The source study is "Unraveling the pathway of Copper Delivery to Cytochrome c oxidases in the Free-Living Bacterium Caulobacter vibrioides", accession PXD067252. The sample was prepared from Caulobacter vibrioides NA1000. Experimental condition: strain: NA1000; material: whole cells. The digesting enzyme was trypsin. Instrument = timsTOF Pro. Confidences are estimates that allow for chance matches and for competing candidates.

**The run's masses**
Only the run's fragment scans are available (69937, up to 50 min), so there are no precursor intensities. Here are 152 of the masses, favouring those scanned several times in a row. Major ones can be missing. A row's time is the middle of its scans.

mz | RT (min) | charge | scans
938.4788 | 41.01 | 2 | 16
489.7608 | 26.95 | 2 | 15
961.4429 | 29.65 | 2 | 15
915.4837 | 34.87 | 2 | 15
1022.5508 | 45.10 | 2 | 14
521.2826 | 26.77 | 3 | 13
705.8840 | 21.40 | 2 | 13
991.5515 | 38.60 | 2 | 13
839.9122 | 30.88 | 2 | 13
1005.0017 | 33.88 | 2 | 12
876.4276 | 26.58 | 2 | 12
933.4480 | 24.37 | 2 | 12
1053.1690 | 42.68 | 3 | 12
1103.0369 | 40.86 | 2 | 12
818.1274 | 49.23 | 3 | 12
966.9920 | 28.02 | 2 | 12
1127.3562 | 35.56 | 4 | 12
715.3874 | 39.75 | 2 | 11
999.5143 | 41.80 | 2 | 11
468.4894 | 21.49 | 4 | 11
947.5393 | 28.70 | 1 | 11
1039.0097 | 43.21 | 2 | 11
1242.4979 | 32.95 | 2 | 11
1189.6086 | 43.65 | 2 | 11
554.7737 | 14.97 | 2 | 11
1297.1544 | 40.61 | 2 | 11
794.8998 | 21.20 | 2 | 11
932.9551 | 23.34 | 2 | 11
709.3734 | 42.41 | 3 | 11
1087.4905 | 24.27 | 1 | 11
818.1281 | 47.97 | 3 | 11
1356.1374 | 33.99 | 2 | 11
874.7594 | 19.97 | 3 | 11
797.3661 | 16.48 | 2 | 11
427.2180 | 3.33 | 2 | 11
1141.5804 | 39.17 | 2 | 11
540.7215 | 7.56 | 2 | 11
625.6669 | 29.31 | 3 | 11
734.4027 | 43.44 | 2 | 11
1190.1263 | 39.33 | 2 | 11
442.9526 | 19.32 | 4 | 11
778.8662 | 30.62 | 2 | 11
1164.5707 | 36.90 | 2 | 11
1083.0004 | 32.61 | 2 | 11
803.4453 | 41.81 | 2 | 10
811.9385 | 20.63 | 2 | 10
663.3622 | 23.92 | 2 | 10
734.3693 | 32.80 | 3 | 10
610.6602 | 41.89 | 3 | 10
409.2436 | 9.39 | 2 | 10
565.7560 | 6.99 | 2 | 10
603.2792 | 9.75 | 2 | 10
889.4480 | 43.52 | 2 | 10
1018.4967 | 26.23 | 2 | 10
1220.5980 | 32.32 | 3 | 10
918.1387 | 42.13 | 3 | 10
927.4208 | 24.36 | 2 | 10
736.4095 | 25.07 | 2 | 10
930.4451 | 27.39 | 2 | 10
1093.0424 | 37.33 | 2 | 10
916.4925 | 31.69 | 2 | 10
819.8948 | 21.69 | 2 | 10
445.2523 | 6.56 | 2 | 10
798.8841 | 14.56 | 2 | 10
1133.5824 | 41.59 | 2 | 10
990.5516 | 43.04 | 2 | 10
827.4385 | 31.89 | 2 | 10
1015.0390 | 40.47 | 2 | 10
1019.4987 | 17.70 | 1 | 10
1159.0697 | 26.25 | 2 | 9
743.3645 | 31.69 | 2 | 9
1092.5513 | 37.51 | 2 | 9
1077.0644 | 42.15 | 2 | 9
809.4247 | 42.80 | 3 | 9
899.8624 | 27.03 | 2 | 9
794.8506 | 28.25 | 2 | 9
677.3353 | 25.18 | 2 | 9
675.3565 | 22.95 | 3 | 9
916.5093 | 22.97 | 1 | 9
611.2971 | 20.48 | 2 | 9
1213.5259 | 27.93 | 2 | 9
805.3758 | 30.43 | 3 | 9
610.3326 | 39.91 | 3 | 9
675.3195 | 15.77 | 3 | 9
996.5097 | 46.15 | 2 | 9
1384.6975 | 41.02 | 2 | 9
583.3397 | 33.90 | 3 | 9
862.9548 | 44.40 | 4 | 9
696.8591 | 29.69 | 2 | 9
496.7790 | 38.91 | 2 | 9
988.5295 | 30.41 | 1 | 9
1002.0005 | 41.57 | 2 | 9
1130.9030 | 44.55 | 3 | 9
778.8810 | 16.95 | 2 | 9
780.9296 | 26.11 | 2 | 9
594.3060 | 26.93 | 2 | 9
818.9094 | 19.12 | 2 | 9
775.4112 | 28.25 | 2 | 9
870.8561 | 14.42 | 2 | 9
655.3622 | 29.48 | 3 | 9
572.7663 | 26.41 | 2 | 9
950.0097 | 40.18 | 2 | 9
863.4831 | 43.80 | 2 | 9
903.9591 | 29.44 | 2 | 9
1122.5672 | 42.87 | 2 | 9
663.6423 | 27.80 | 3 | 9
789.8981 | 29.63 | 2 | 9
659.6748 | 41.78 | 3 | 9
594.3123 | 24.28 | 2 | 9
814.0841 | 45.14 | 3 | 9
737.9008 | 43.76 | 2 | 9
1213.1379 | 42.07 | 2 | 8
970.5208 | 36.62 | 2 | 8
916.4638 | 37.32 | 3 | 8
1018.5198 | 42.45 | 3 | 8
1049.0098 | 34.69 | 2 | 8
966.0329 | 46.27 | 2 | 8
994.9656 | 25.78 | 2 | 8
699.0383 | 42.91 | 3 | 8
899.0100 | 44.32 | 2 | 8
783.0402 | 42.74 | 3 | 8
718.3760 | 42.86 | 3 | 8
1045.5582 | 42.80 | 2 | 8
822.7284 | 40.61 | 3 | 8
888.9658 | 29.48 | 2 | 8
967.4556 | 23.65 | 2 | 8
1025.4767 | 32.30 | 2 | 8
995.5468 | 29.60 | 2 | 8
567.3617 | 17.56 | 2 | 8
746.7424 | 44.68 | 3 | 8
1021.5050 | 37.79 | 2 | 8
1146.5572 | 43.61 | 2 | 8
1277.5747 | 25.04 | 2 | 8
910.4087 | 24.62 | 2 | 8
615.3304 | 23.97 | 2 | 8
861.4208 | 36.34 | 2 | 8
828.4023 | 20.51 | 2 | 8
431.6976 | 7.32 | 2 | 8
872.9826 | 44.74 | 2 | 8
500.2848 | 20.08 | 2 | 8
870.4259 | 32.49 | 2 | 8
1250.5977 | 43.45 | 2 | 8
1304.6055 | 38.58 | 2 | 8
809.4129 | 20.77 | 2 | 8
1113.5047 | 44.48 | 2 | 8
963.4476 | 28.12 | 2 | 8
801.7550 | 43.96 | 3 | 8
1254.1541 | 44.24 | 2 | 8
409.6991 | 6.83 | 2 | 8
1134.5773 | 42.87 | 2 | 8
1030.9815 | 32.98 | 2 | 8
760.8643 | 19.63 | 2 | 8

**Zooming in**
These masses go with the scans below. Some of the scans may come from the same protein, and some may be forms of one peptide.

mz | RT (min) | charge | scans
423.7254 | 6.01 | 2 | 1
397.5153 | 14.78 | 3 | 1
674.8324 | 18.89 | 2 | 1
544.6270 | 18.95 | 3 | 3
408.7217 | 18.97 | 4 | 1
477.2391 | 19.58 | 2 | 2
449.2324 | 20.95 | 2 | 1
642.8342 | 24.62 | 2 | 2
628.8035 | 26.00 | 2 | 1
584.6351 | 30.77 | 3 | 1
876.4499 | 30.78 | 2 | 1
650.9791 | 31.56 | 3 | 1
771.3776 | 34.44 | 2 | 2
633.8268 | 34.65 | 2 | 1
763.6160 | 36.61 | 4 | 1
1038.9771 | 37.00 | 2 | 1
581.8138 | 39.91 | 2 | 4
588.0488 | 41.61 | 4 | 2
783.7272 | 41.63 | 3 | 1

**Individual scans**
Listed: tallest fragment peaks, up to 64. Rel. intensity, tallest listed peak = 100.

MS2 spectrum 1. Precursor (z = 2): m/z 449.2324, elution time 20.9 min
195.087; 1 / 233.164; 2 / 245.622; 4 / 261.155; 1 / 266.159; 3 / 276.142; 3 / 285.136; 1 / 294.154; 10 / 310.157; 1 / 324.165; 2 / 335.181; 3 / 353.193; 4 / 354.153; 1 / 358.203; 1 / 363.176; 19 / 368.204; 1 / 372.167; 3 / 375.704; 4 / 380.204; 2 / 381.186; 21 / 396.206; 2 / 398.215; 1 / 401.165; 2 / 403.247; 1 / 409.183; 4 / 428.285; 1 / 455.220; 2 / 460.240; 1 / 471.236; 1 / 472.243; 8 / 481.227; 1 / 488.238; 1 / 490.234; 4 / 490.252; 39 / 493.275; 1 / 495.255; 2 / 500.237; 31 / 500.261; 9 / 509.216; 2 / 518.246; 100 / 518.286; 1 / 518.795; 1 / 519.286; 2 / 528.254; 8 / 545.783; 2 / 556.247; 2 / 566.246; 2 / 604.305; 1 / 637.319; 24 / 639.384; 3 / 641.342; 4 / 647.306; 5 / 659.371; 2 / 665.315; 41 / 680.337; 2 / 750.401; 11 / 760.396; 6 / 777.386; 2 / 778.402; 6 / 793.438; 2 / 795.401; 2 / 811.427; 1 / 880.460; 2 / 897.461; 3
Peak annotations: no ion series assigned
Peptide call: none found

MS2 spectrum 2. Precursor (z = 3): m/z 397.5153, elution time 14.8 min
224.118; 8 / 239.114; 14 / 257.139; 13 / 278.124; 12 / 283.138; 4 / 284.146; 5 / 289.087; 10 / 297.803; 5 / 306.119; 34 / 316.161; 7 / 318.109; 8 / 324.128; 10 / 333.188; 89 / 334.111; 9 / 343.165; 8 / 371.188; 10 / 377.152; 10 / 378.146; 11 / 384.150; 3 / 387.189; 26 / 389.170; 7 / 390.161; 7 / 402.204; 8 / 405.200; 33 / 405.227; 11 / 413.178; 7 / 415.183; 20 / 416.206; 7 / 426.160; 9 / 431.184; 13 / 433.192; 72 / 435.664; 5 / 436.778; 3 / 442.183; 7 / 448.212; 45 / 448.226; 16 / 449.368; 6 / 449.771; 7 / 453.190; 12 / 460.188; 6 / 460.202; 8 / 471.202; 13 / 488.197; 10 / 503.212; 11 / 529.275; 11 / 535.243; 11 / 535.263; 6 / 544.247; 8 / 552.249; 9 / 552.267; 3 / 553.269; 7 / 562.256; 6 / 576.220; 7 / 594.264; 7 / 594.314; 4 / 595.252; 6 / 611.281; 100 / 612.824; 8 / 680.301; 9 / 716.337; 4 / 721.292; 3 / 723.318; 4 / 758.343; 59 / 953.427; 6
Peak annotations: 239.114 is b2, 278.124 is b3-H2O, 316.161 is y3-NH3, 333.188 is y3, 405.200 is a4, 415.183 is b4-H2O, 431.184 is y4-NH3, 433.192 is b4, 448.212 is y4, 562.256 is b5-H2O, 594.264 is y5-NH3, 611.281 is y5, 758.343 is y6
Peptide call: HTGHFYDSAR (prob. 99%)

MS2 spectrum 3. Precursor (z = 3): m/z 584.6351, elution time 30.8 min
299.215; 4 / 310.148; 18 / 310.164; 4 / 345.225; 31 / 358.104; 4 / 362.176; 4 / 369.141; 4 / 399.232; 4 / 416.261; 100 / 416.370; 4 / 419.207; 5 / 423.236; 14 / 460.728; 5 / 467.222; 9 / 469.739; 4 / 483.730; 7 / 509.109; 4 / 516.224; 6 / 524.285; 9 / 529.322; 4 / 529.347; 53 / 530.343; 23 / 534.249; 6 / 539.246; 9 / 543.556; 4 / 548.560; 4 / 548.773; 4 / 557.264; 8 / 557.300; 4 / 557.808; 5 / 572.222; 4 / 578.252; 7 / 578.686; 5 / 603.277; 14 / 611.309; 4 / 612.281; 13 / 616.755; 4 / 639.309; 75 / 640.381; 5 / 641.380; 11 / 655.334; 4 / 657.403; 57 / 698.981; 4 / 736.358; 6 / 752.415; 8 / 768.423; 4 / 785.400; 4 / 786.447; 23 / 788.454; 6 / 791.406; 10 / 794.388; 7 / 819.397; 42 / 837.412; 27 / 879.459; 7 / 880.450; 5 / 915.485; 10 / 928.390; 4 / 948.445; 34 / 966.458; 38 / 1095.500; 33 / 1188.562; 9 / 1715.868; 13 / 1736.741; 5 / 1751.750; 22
Peak annotations: 310.148 is b3, 345.225 is y3, 399.232 is y4-NH3, 416.261 is y4, 419.207 is b8^2, 423.236 is b4, 467.222 is internal HLTD, 483.730 is b9^2, 524.285 is b5, 529.347 is y5, 539.246 is b10-H2O^2, 557.300 is y10^2, 603.277 is b11-H2O^2, 612.281 is b11^2, 639.309 is b6, 640.381 is y6-NH3, 657.403 is y6, 736.358 is b7, 786.447 is y7, 819.397 is b8-H2O, 837.412 is b8, 915.485 is y8, 948.445 is b9-H2O, 966.458 is b9, 1095.500 is b10
Peptide call: TAHLTDPTEEQLALGR (prob. 99%)

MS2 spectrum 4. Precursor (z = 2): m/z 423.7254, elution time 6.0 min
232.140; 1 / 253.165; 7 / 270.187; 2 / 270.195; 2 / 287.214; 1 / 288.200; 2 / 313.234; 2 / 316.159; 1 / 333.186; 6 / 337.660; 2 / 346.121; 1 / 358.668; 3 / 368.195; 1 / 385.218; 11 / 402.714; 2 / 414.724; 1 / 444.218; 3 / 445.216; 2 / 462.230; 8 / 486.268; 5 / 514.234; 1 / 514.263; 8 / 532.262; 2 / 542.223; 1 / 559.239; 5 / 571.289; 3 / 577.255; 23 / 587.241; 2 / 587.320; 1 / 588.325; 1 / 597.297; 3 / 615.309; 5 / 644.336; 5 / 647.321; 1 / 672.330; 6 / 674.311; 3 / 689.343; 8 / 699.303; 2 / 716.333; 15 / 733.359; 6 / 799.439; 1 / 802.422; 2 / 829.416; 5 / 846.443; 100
Peak annotations: 232.140 is y2, 253.165 is b2-NH3, 270.195 is b2, 316.159 is y3-NH3, 333.186 is y3, 346.121 is internal DET, 358.668 is y6-NH3^2, 368.195 is b3-NH3, 385.218 is b3, 444.218 is y4-H2O, 462.230 is y4, 486.268 is a4, 514.263 is b4, 577.255 is y5, 597.297 is b5-H2O, 615.309 is b5, 644.336 is a6, 672.330 is b6, 716.333 is y6-NH3, 733.359 is y6, 846.443 is prec
Peptide call: LRDETGR (prob. 99%)

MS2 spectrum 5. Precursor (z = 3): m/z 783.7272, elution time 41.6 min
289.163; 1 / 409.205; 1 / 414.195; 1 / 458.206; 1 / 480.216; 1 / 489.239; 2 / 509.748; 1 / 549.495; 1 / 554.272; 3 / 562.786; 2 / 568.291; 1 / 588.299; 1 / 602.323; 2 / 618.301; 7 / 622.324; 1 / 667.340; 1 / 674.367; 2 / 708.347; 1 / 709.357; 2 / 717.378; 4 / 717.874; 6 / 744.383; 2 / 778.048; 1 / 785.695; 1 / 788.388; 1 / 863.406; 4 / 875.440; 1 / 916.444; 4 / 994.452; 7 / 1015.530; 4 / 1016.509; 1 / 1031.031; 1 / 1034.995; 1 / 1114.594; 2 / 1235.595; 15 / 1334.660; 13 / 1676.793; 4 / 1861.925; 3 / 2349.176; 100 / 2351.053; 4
Peak annotations: 289.163 is y2, 414.195 is internal VQDA, 489.239 is y4, 554.272 is b10^2, 568.291 is b5, 602.323 is y5, 618.301 is b11^2, 708.347 is b7-H2O, 717.378 is b13^2, 717.874 is b13^2 iso1, 778.048 is prec-NH3^3, 788.388 is y7, 863.406 is b8, 916.444 is y8, 994.452 is b9, 1015.530 is y9, 1031.031 is b19^2, 1114.594 is y10, 1235.595 is b11, 1334.660 is b12, 1676.793 is b15, 2349.176 is prec
Peptide call: DRAPQASHMLQVVQDALAENR (prob. 99%)

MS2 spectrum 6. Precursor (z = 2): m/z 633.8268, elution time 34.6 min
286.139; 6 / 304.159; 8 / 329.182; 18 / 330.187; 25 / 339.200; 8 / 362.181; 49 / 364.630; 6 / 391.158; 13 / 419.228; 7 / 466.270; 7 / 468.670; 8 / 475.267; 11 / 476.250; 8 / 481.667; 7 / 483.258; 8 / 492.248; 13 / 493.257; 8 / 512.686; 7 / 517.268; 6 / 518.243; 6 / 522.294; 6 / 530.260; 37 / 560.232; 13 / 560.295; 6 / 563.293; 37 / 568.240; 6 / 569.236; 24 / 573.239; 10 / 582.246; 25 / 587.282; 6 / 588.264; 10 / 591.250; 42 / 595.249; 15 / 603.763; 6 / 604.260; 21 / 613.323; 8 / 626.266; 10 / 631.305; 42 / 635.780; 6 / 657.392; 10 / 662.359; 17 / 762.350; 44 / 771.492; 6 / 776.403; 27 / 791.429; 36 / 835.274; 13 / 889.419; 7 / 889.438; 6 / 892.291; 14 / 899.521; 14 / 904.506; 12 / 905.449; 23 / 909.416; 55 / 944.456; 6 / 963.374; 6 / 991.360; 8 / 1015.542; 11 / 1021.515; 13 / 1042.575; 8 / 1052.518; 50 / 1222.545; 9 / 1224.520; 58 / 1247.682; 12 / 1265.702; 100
Peak annotations: 492.248 is y4, 518.243 is y9-NH3^2, 563.293 is y5, 587.282 is b5-H2O, 588.264 is b5-NH3, 662.359 is y6, 776.403 is y7, 905.449 is y8, 1052.518 is y9
Peptide call: TIFENVAYGPR (prob. 99%)

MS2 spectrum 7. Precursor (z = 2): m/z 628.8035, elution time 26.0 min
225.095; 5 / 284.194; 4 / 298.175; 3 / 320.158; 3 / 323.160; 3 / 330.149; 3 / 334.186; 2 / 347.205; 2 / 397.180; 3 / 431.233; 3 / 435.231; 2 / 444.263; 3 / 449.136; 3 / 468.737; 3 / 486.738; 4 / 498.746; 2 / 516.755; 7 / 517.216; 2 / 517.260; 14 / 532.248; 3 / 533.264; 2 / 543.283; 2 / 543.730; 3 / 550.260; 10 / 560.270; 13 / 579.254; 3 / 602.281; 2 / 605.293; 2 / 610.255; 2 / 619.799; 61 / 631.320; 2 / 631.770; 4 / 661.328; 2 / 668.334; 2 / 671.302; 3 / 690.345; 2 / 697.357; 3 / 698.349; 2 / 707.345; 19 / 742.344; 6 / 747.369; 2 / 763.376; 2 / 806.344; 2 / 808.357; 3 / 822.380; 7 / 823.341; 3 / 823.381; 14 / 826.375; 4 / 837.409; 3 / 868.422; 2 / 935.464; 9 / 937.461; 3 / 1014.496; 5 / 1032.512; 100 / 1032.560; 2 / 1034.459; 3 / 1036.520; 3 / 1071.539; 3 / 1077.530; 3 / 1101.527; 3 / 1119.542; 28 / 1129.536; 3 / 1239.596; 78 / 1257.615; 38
Peak annotations: 225.095 is b2, 298.175 is internal SPI, 431.233 is y4, 435.231 is b4, 516.755 is y9^2, 532.248 is b5-H2O, 550.260 is b5, 560.270 is y5, 602.281 is internal PIDFE, 619.799 is prec-H2O^2, 707.345 is y6, 808.357 is b7-H2O, 822.380 is y7, 826.375 is b7, 935.464 is y8, 1014.496 is y9-H2O, 1032.512 is y9, 1101.527 is y10-H2O, 1119.542 is y10
Peptide call: HSPIDFEANAR (prob. 99%)

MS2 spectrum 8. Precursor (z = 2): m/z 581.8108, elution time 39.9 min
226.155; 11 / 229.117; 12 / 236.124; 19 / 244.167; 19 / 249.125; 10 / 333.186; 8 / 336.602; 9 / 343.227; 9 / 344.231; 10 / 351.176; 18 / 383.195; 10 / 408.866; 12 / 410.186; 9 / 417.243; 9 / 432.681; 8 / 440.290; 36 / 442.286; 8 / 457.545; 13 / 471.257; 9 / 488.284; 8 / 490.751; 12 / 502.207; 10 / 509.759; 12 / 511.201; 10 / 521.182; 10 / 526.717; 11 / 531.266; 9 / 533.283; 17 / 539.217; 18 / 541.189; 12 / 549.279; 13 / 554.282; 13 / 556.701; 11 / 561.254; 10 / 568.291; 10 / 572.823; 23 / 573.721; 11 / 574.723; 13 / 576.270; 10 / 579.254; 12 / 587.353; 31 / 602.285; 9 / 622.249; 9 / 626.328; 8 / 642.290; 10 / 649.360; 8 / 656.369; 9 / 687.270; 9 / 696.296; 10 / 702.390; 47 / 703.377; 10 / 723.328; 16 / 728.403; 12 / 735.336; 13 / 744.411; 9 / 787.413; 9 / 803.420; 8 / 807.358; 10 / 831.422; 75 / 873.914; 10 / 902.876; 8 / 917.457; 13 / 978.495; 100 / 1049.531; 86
Peak annotations: 226.155 is y2-H2O, 244.167 is y2, 440.290 is y4, 539.217 is internal FEDF, 576.270 is b5, 587.353 is y5, 702.390 is y6, 723.328 is b6, 831.422 is y7, 978.495 is y8, 1049.531 is y9
Peptide call: LAFEDFPVPK (prob. 99%)

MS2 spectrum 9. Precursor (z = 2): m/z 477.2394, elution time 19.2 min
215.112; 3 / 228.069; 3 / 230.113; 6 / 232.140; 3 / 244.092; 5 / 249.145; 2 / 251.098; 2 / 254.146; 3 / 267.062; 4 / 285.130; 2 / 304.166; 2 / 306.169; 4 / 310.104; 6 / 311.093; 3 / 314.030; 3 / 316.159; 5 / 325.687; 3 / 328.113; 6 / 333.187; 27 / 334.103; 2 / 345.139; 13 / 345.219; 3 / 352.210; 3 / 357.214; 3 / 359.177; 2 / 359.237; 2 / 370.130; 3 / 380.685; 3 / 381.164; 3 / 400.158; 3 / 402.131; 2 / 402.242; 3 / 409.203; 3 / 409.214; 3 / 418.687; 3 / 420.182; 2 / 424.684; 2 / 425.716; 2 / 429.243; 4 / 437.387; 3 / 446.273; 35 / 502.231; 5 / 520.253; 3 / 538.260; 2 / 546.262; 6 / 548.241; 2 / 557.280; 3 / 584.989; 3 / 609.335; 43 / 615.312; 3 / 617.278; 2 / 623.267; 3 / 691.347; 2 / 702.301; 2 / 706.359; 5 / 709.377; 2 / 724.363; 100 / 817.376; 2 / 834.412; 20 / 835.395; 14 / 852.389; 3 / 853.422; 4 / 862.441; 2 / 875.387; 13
Peak annotations: 215.112 is y2-NH3, 230.113 is b2, 232.140 is y2, 244.092 is internal QD, 316.159 is y3-NH3, 328.113 is b3-NH3, 333.187 is y3, 345.139 is b3, 429.243 is y4-NH3, 446.273 is y4, 609.335 is y5, 706.359 is y6-H2O, 724.363 is y6, 834.412 is y7-H2O, 835.395 is y7-NH3
Peptide call: TQDYITGR (prob. 99%)

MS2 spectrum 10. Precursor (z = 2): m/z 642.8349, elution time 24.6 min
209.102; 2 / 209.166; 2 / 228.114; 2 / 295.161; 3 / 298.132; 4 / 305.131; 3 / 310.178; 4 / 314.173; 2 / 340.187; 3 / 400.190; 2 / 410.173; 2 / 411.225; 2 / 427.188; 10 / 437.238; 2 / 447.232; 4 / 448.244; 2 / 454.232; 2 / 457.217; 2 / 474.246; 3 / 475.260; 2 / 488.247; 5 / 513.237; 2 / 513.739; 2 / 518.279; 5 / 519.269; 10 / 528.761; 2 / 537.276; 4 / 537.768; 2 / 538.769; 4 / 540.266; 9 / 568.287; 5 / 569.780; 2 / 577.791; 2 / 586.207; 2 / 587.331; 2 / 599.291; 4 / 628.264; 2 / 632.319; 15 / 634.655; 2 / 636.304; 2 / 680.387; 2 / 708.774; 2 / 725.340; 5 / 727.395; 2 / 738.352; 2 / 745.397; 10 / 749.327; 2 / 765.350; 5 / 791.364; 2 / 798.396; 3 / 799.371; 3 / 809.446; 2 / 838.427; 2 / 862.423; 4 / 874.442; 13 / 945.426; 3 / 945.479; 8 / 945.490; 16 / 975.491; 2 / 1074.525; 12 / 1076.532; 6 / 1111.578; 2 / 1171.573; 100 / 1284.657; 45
Peak annotations: 209.102 is internal AH, 310.178 is y2, 314.173 is internal AEL, 340.187 is b3, 411.225 is b4, 447.232 is y3, 488.247 is b9^2, 518.279 is y4, 528.761 is y9-H2O^2, 537.768 is y9^2, 540.266 is b5, 569.780 is b10^2, 632.319 is y5, 745.397 is y6, 838.427 is b8, 874.442 is y7, 945.479 is y8, 975.491 is b9, 1074.525 is y9, 1171.573 is y10, 1284.657 is prec
Peptide call: LPEAELNAHYK (prob. 99%)

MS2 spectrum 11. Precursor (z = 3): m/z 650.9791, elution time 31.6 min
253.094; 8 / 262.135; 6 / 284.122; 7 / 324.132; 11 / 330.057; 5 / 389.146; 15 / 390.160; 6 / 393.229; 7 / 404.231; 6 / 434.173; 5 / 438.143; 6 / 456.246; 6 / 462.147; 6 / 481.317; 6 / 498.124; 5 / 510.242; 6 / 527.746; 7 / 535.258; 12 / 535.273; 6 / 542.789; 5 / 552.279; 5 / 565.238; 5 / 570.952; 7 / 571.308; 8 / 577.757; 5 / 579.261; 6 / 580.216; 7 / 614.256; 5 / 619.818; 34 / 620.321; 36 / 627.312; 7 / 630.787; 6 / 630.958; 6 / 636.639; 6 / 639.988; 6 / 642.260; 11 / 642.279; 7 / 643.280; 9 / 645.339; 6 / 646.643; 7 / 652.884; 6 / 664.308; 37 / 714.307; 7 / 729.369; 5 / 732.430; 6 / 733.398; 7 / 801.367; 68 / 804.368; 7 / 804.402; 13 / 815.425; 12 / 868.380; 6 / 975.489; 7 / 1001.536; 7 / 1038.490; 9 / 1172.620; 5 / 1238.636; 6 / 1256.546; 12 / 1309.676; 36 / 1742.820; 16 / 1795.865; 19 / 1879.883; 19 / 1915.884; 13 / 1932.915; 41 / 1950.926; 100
Peak annotations: 324.132 is b3, 404.231 is y4, 510.242 is b11-H2O^2, 535.273 is y5, 542.789 is y10^2, 619.818 is y12^2, 620.321 is y12^2 iso1, 642.260 is b6, 664.308 is y6, 801.367 is y7, 1238.636 is y12, 1309.676 is y13, 1742.820 is y17, 1879.883 is y18, 1950.926 is prec
Peptide call: AHDNGFAPGLGIHEMGTAR (prob. 99%)

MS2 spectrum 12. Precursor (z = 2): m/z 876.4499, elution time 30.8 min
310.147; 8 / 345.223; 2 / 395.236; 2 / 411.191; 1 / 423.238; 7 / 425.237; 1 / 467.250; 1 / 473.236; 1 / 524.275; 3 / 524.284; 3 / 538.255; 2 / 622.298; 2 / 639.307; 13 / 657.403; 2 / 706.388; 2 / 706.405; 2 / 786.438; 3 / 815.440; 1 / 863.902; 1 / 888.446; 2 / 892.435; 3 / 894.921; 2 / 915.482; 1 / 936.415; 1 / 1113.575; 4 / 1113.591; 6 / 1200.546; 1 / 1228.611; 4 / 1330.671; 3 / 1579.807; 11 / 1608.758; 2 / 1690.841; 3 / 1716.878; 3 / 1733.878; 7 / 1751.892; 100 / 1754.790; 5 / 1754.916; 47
Same neutral mass as scan 3, in a different charge state and at about the same time. The peaks in common include scan 3's b3, b4, b5, b6, y3, y6, y7 and y8.
Peak annotations: 310.147 is b3, 345.223 is y3, 395.236 is a4, 423.238 is b4, 524.284 is b5, 639.307 is b6, 657.403 is y6, 786.438 is y7, 915.482 is y8, 1113.591 is y10, 1228.611 is y11, 1579.807 is y14, 1751.892 is prec
Peptide call: TAHLTDPTEEQLALGR (prob. 99%)

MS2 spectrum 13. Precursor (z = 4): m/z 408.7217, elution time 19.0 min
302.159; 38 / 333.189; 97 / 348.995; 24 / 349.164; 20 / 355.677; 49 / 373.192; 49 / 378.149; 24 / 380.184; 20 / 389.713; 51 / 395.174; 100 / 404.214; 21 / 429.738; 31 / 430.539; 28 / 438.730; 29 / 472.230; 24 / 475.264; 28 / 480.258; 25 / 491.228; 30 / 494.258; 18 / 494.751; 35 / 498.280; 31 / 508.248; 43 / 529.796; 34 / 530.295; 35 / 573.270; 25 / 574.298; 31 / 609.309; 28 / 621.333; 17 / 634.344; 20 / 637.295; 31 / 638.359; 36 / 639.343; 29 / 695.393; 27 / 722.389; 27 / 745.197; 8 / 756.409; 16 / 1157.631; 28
Peak annotations: 333.189 is y3, 404.214 is prec-H2O^4, 475.264 is y5, 480.258 is a4, 491.228 is b4-NH3, 494.258 is b8^2, 508.248 is b4, 621.333 is b5, 722.389 is b6, 756.409 is y8-NH3
Peptide call: LEHQLTHQVAAASAR (prob. 90%)

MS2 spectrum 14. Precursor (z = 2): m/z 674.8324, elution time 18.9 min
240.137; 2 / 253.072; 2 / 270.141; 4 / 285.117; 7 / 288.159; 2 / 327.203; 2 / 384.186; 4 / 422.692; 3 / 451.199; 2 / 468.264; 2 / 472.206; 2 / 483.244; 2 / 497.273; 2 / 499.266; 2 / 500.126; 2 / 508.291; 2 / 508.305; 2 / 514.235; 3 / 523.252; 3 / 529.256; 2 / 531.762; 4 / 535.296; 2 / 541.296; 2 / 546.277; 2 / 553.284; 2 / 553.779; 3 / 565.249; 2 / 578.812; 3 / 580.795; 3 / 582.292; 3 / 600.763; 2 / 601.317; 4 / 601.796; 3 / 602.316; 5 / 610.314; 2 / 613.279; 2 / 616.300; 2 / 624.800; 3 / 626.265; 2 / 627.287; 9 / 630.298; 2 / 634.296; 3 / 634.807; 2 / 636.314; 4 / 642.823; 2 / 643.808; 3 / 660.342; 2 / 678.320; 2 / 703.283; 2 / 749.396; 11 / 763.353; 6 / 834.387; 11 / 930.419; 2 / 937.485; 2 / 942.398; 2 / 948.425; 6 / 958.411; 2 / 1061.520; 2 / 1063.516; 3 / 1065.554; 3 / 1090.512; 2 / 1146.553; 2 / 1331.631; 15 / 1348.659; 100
Peak annotations: 270.141 is b3-H2O, 285.117 is y2, 288.159 is b3, 384.186 is y3, 483.244 is b9^2, 497.273 is b5-H2O, 580.795 is y10^2, 601.317 is b11^2, 763.353 is y6, 834.387 is y7, 930.419 is y8-H2O, 948.425 is y8, 1061.520 is y9, 1348.659 is prec
Peptide call: TSVLNAHNQVHE (prob. 99%)

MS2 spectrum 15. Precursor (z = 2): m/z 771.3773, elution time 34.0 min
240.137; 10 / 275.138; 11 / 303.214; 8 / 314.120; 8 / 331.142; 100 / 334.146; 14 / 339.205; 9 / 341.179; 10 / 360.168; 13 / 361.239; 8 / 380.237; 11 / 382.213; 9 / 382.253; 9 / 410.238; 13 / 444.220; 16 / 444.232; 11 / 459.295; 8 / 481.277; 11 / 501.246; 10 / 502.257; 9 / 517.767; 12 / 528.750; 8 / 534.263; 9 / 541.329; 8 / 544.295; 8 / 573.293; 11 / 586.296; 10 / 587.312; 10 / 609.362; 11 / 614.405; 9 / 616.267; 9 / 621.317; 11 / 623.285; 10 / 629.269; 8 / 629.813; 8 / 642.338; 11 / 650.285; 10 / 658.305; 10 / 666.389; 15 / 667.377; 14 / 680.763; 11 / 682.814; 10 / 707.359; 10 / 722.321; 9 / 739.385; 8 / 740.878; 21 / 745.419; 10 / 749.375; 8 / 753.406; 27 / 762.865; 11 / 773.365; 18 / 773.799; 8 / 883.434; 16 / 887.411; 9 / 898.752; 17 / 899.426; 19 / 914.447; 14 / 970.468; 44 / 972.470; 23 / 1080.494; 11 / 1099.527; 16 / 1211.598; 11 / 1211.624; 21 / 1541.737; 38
Peak annotations: 331.142 is b3, 361.239 is y3, 444.232 is b4, 501.246 is b5, 609.362 is y5, 666.389 is y6, 753.406 is y7, 762.865 is prec-NH3^2, 970.468 is y9, 1080.494 is y11-H2O, 1211.598 is y12, 1541.737 is prec
Peptide call: AC(cam)VIGAGC(cam)SGFTTIK (prob. 99%)

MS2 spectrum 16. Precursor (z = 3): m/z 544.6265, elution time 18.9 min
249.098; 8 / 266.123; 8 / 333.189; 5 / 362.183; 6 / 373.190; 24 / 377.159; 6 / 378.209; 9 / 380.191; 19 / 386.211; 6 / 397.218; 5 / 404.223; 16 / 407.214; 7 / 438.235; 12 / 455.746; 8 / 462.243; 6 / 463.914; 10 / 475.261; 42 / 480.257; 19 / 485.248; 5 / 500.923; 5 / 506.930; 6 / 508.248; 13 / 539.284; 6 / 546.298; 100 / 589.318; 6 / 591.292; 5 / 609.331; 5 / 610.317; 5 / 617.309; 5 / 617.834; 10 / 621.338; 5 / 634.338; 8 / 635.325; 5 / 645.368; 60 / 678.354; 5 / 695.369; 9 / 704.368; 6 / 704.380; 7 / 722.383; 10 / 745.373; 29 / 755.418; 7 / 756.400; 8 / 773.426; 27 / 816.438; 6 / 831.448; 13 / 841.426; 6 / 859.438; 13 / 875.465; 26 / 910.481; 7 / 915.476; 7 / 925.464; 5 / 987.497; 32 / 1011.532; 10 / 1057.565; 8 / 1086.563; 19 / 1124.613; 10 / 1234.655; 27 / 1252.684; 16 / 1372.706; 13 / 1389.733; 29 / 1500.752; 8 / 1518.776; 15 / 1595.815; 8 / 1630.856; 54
The same neutral mass as scan 13, in a different charge state and at about the same time. Shared peaks include that scan's b4, b5, b6, y3 and y5.
Peak annotations: 266.123 is internal HQ, 333.189 is y3, 362.183 is b3-H2O, 378.209 is y8-H2O^2, 380.191 is b3, 386.211 is y4-H2O, 404.223 is y4, 455.746 is y9^2, 463.914 is y13^3, 475.261 is y5, 480.257 is a4, 485.248 is b8-H2O^2, 506.930 is y14^3, 508.248 is b4, 546.298 is y6, 617.834 is y12-H2O^2, 621.338 is b5, 645.368 is y7, 695.369 is y13^2, 704.368 is b6-H2O, 722.383 is b6, 755.418 is y8-H2O, 756.400 is y8-NH3, 773.426 is y8, 816.438 is prec^2, 831.448 is a7, 841.426 is b7-H2O, 859.438 is b7, 910.481 is y9, 987.497 is b8, 1011.532 is y10, 1086.563 is b9, 1124.613 is y11, 1234.655 is y12-H2O, 1252.684 is y12, 1372.706 is y13-NH3, 1389.733 is y13, 1500.752 is y14-H2O, 1518.776 is y14
Peptide call: LEHQLTHQVAAASAR (prob. 99%)

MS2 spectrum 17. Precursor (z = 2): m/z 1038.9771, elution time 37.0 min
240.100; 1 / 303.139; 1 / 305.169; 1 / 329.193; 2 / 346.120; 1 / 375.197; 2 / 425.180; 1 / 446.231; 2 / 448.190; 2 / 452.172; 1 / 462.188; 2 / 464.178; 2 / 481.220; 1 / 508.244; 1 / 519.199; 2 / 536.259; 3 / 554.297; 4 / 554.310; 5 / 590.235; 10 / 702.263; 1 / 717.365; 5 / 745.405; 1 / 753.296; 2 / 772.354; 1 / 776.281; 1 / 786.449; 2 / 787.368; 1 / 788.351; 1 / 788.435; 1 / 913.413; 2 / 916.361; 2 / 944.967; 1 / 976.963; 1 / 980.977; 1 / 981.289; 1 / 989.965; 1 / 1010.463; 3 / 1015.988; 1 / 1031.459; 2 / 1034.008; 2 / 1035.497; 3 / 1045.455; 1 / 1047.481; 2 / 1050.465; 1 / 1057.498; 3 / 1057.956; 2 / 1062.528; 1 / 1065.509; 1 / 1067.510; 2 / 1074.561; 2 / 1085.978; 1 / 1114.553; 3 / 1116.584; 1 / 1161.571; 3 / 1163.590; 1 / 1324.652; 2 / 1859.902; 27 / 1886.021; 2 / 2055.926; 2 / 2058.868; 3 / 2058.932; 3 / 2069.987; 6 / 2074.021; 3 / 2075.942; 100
Peak annotations: 375.197 is y3, 446.231 is y4, 452.172 is internal YSSN, 462.188 is b4, 519.199 is b5, 590.235 is b6, 753.296 is b7, 786.449 is y8, 916.361 is b8, 1010.463 is y19^2, 1074.561 is y11, 1161.571 is y12, 1324.652 is y13, 1859.902 is y18
Peptide call: GC(cam)PFGAYYSSNSGGLIAAER (prob. 99%)

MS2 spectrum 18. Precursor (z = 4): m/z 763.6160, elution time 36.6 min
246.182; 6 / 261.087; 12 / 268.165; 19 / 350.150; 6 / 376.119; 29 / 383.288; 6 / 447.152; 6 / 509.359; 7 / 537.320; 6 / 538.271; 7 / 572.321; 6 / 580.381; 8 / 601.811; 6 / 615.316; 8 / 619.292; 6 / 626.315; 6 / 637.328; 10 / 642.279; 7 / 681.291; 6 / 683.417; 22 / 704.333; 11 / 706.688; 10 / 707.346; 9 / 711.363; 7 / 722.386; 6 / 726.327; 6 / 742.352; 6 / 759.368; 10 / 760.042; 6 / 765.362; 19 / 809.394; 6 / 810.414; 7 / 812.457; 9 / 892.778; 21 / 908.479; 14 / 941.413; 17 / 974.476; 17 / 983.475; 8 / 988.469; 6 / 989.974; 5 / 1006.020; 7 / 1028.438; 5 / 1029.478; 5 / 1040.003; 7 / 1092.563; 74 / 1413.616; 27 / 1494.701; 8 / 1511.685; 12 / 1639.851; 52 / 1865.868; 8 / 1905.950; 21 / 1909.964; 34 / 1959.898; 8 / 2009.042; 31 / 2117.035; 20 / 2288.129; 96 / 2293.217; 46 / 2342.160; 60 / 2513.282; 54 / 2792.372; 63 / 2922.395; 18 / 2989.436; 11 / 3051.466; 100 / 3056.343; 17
Peak annotations: 261.087 is b2, 268.165 is internal GLP, 376.119 is b3, 538.271 is y10-NH3^2, 615.316 is y11^2, 704.333 is internal PKPDHE, 706.688 is y19^3, 722.386 is y6, 759.368 is prec-NH3^4, 892.778 is y24^3, 908.479 is y8, 1092.563 is y10, 1639.851 is y15, 1905.950 is y17, 1959.898 is b17, 2513.282 is y23, 3051.466 is prec
Peptide call: MEDYGLPKPDHEPLEAHPSVSGEFLTR (prob. 90%)

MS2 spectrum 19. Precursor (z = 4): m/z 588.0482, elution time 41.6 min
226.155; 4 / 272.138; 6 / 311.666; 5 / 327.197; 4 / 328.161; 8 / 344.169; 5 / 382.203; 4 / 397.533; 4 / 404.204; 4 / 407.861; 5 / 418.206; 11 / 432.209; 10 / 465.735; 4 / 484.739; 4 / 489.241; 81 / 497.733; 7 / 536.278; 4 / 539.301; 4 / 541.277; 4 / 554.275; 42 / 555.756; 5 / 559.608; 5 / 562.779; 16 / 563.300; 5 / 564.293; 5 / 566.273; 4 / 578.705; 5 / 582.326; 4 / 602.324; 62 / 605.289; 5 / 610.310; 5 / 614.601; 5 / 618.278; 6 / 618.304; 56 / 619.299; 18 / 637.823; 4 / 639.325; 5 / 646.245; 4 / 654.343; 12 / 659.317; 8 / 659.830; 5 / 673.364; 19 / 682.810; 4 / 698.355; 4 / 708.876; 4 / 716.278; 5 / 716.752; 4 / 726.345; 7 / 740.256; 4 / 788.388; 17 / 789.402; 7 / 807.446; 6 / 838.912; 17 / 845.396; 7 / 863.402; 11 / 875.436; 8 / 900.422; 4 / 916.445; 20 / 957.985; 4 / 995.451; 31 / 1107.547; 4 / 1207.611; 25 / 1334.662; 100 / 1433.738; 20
The same neutral mass as scan 5, in a different charge state and at about the same time. The peaks in common include that scan's b8, b10^2, b11^2, b12, y4, y5, y7 and y8.
Peak annotations: 272.138 is b2, 418.206 is y3, 432.209 is b8^2, 489.241 is y4, 497.733 is b9^2, 554.275 is b10^2, 559.608 is b15^3, 602.324 is y5, 618.304 is b11^2, 639.325 is b6, 659.317 is b12-NH3^2, 673.364 is y6, 698.355 is a7, 726.345 is b7, 788.388 is y7, 838.912 is b15^2, 845.396 is b8-H2O, 863.402 is b8, 916.445 is y8, 957.985 is b18-NH3^2, 1107.547 is b10, 1334.662 is b12, 1433.738 is b13
Peptide call: DRAPQASHMLQVVQDALAENR (prob. 99%)

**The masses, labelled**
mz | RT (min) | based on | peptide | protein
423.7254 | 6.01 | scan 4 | LRDETGR | tipF
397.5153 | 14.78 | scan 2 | HTGHFYDSAR | Trimethylamine monooxygenase (A0A0H3C5L9)
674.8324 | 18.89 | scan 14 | TSVLNAHNQVHE | BetA-family choline dehydrogenase (A0A0H3C822)
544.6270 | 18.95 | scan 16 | LEHQLTHQVAAASAR | tipF
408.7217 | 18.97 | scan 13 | LEHQLTHQVAAASAR | tipF
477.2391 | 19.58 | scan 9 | TQDYITGR | pstB
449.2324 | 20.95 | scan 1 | unknown | -
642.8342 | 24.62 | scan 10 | LPEAELNAHYK | BetA-family choline dehydrogenase (A0A0H3C822)
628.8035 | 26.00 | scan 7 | HSPIDFEANAR | BetA-family choline dehydrogenase (A0A0H3C822)
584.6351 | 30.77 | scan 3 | TAHLTDPTEEQLALGR | BetA-family choline dehydrogenase (A0A0H3C822)
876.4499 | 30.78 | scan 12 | TAHLTDPTEEQLALGR | BetA-family choline dehydrogenase (A0A0H3C822)
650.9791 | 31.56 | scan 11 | AHDNGFAPGLGIHEMGTAR | BetA-family choline dehydrogenase (A0A0H3C822)
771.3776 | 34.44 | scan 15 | AC(cam)VIGAGC(cam)SGFTTIK | Trimethylamine monooxygenase (A0A0H3C5L9)
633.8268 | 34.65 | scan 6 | TIFENVAYGPR | pstB
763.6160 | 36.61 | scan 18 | MEDYGLPKPDHEPLEAHPSVSGEFLTR | Trimethylamine monooxygenase (A0A0H3C5L9)
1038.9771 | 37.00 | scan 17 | GC(cam)PFGAYYSSNSGGLIAAER | BetA-family choline dehydrogenase (A0A0H3C822)
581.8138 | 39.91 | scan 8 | LAFEDFPVPK | Trimethylamine monooxygenase (A0A0H3C5L9)
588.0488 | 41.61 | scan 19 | DRAPQASHMLQVVQDALAENR | tipF
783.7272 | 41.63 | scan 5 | DRAPQASHMLQVVQDALAENR | tipF

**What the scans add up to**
- Scans 2, 8, 15 and 18: 4 peptides of Trimethylamine monooxygenase (CCNA_00813, A0A0H3C5L9). These scans cover residues 8-22, 68-77, 254-280 and 403-412 of its 458 residues.
- Scans 3, 7, 10, 11, 12, 14 and 17: 6 peptides of BetA-family choline dehydrogenase (CCNA_01706, A0A0H3C822). These scans cover residues 71-81, 134-144, 217-232, 244-263, 499-517 and 524-535 of its 579 residues.
- Scans 4, 5, 13, 16 and 19: 3 peptides of Cyclic-di-GMP phosphodiesterase, flagellum assembly factor TipF (tipF, A0A0H3C7P6). These scans cover residues 152-166, 171-191 and 216-222 of its 452 residues.
- Scans 6 and 9: 2 peptides of Phosphate import ATP-binding protein PstB (pstB, B8GYG4). These scans cover residues 122-132 and 265-272 of its 274 residues.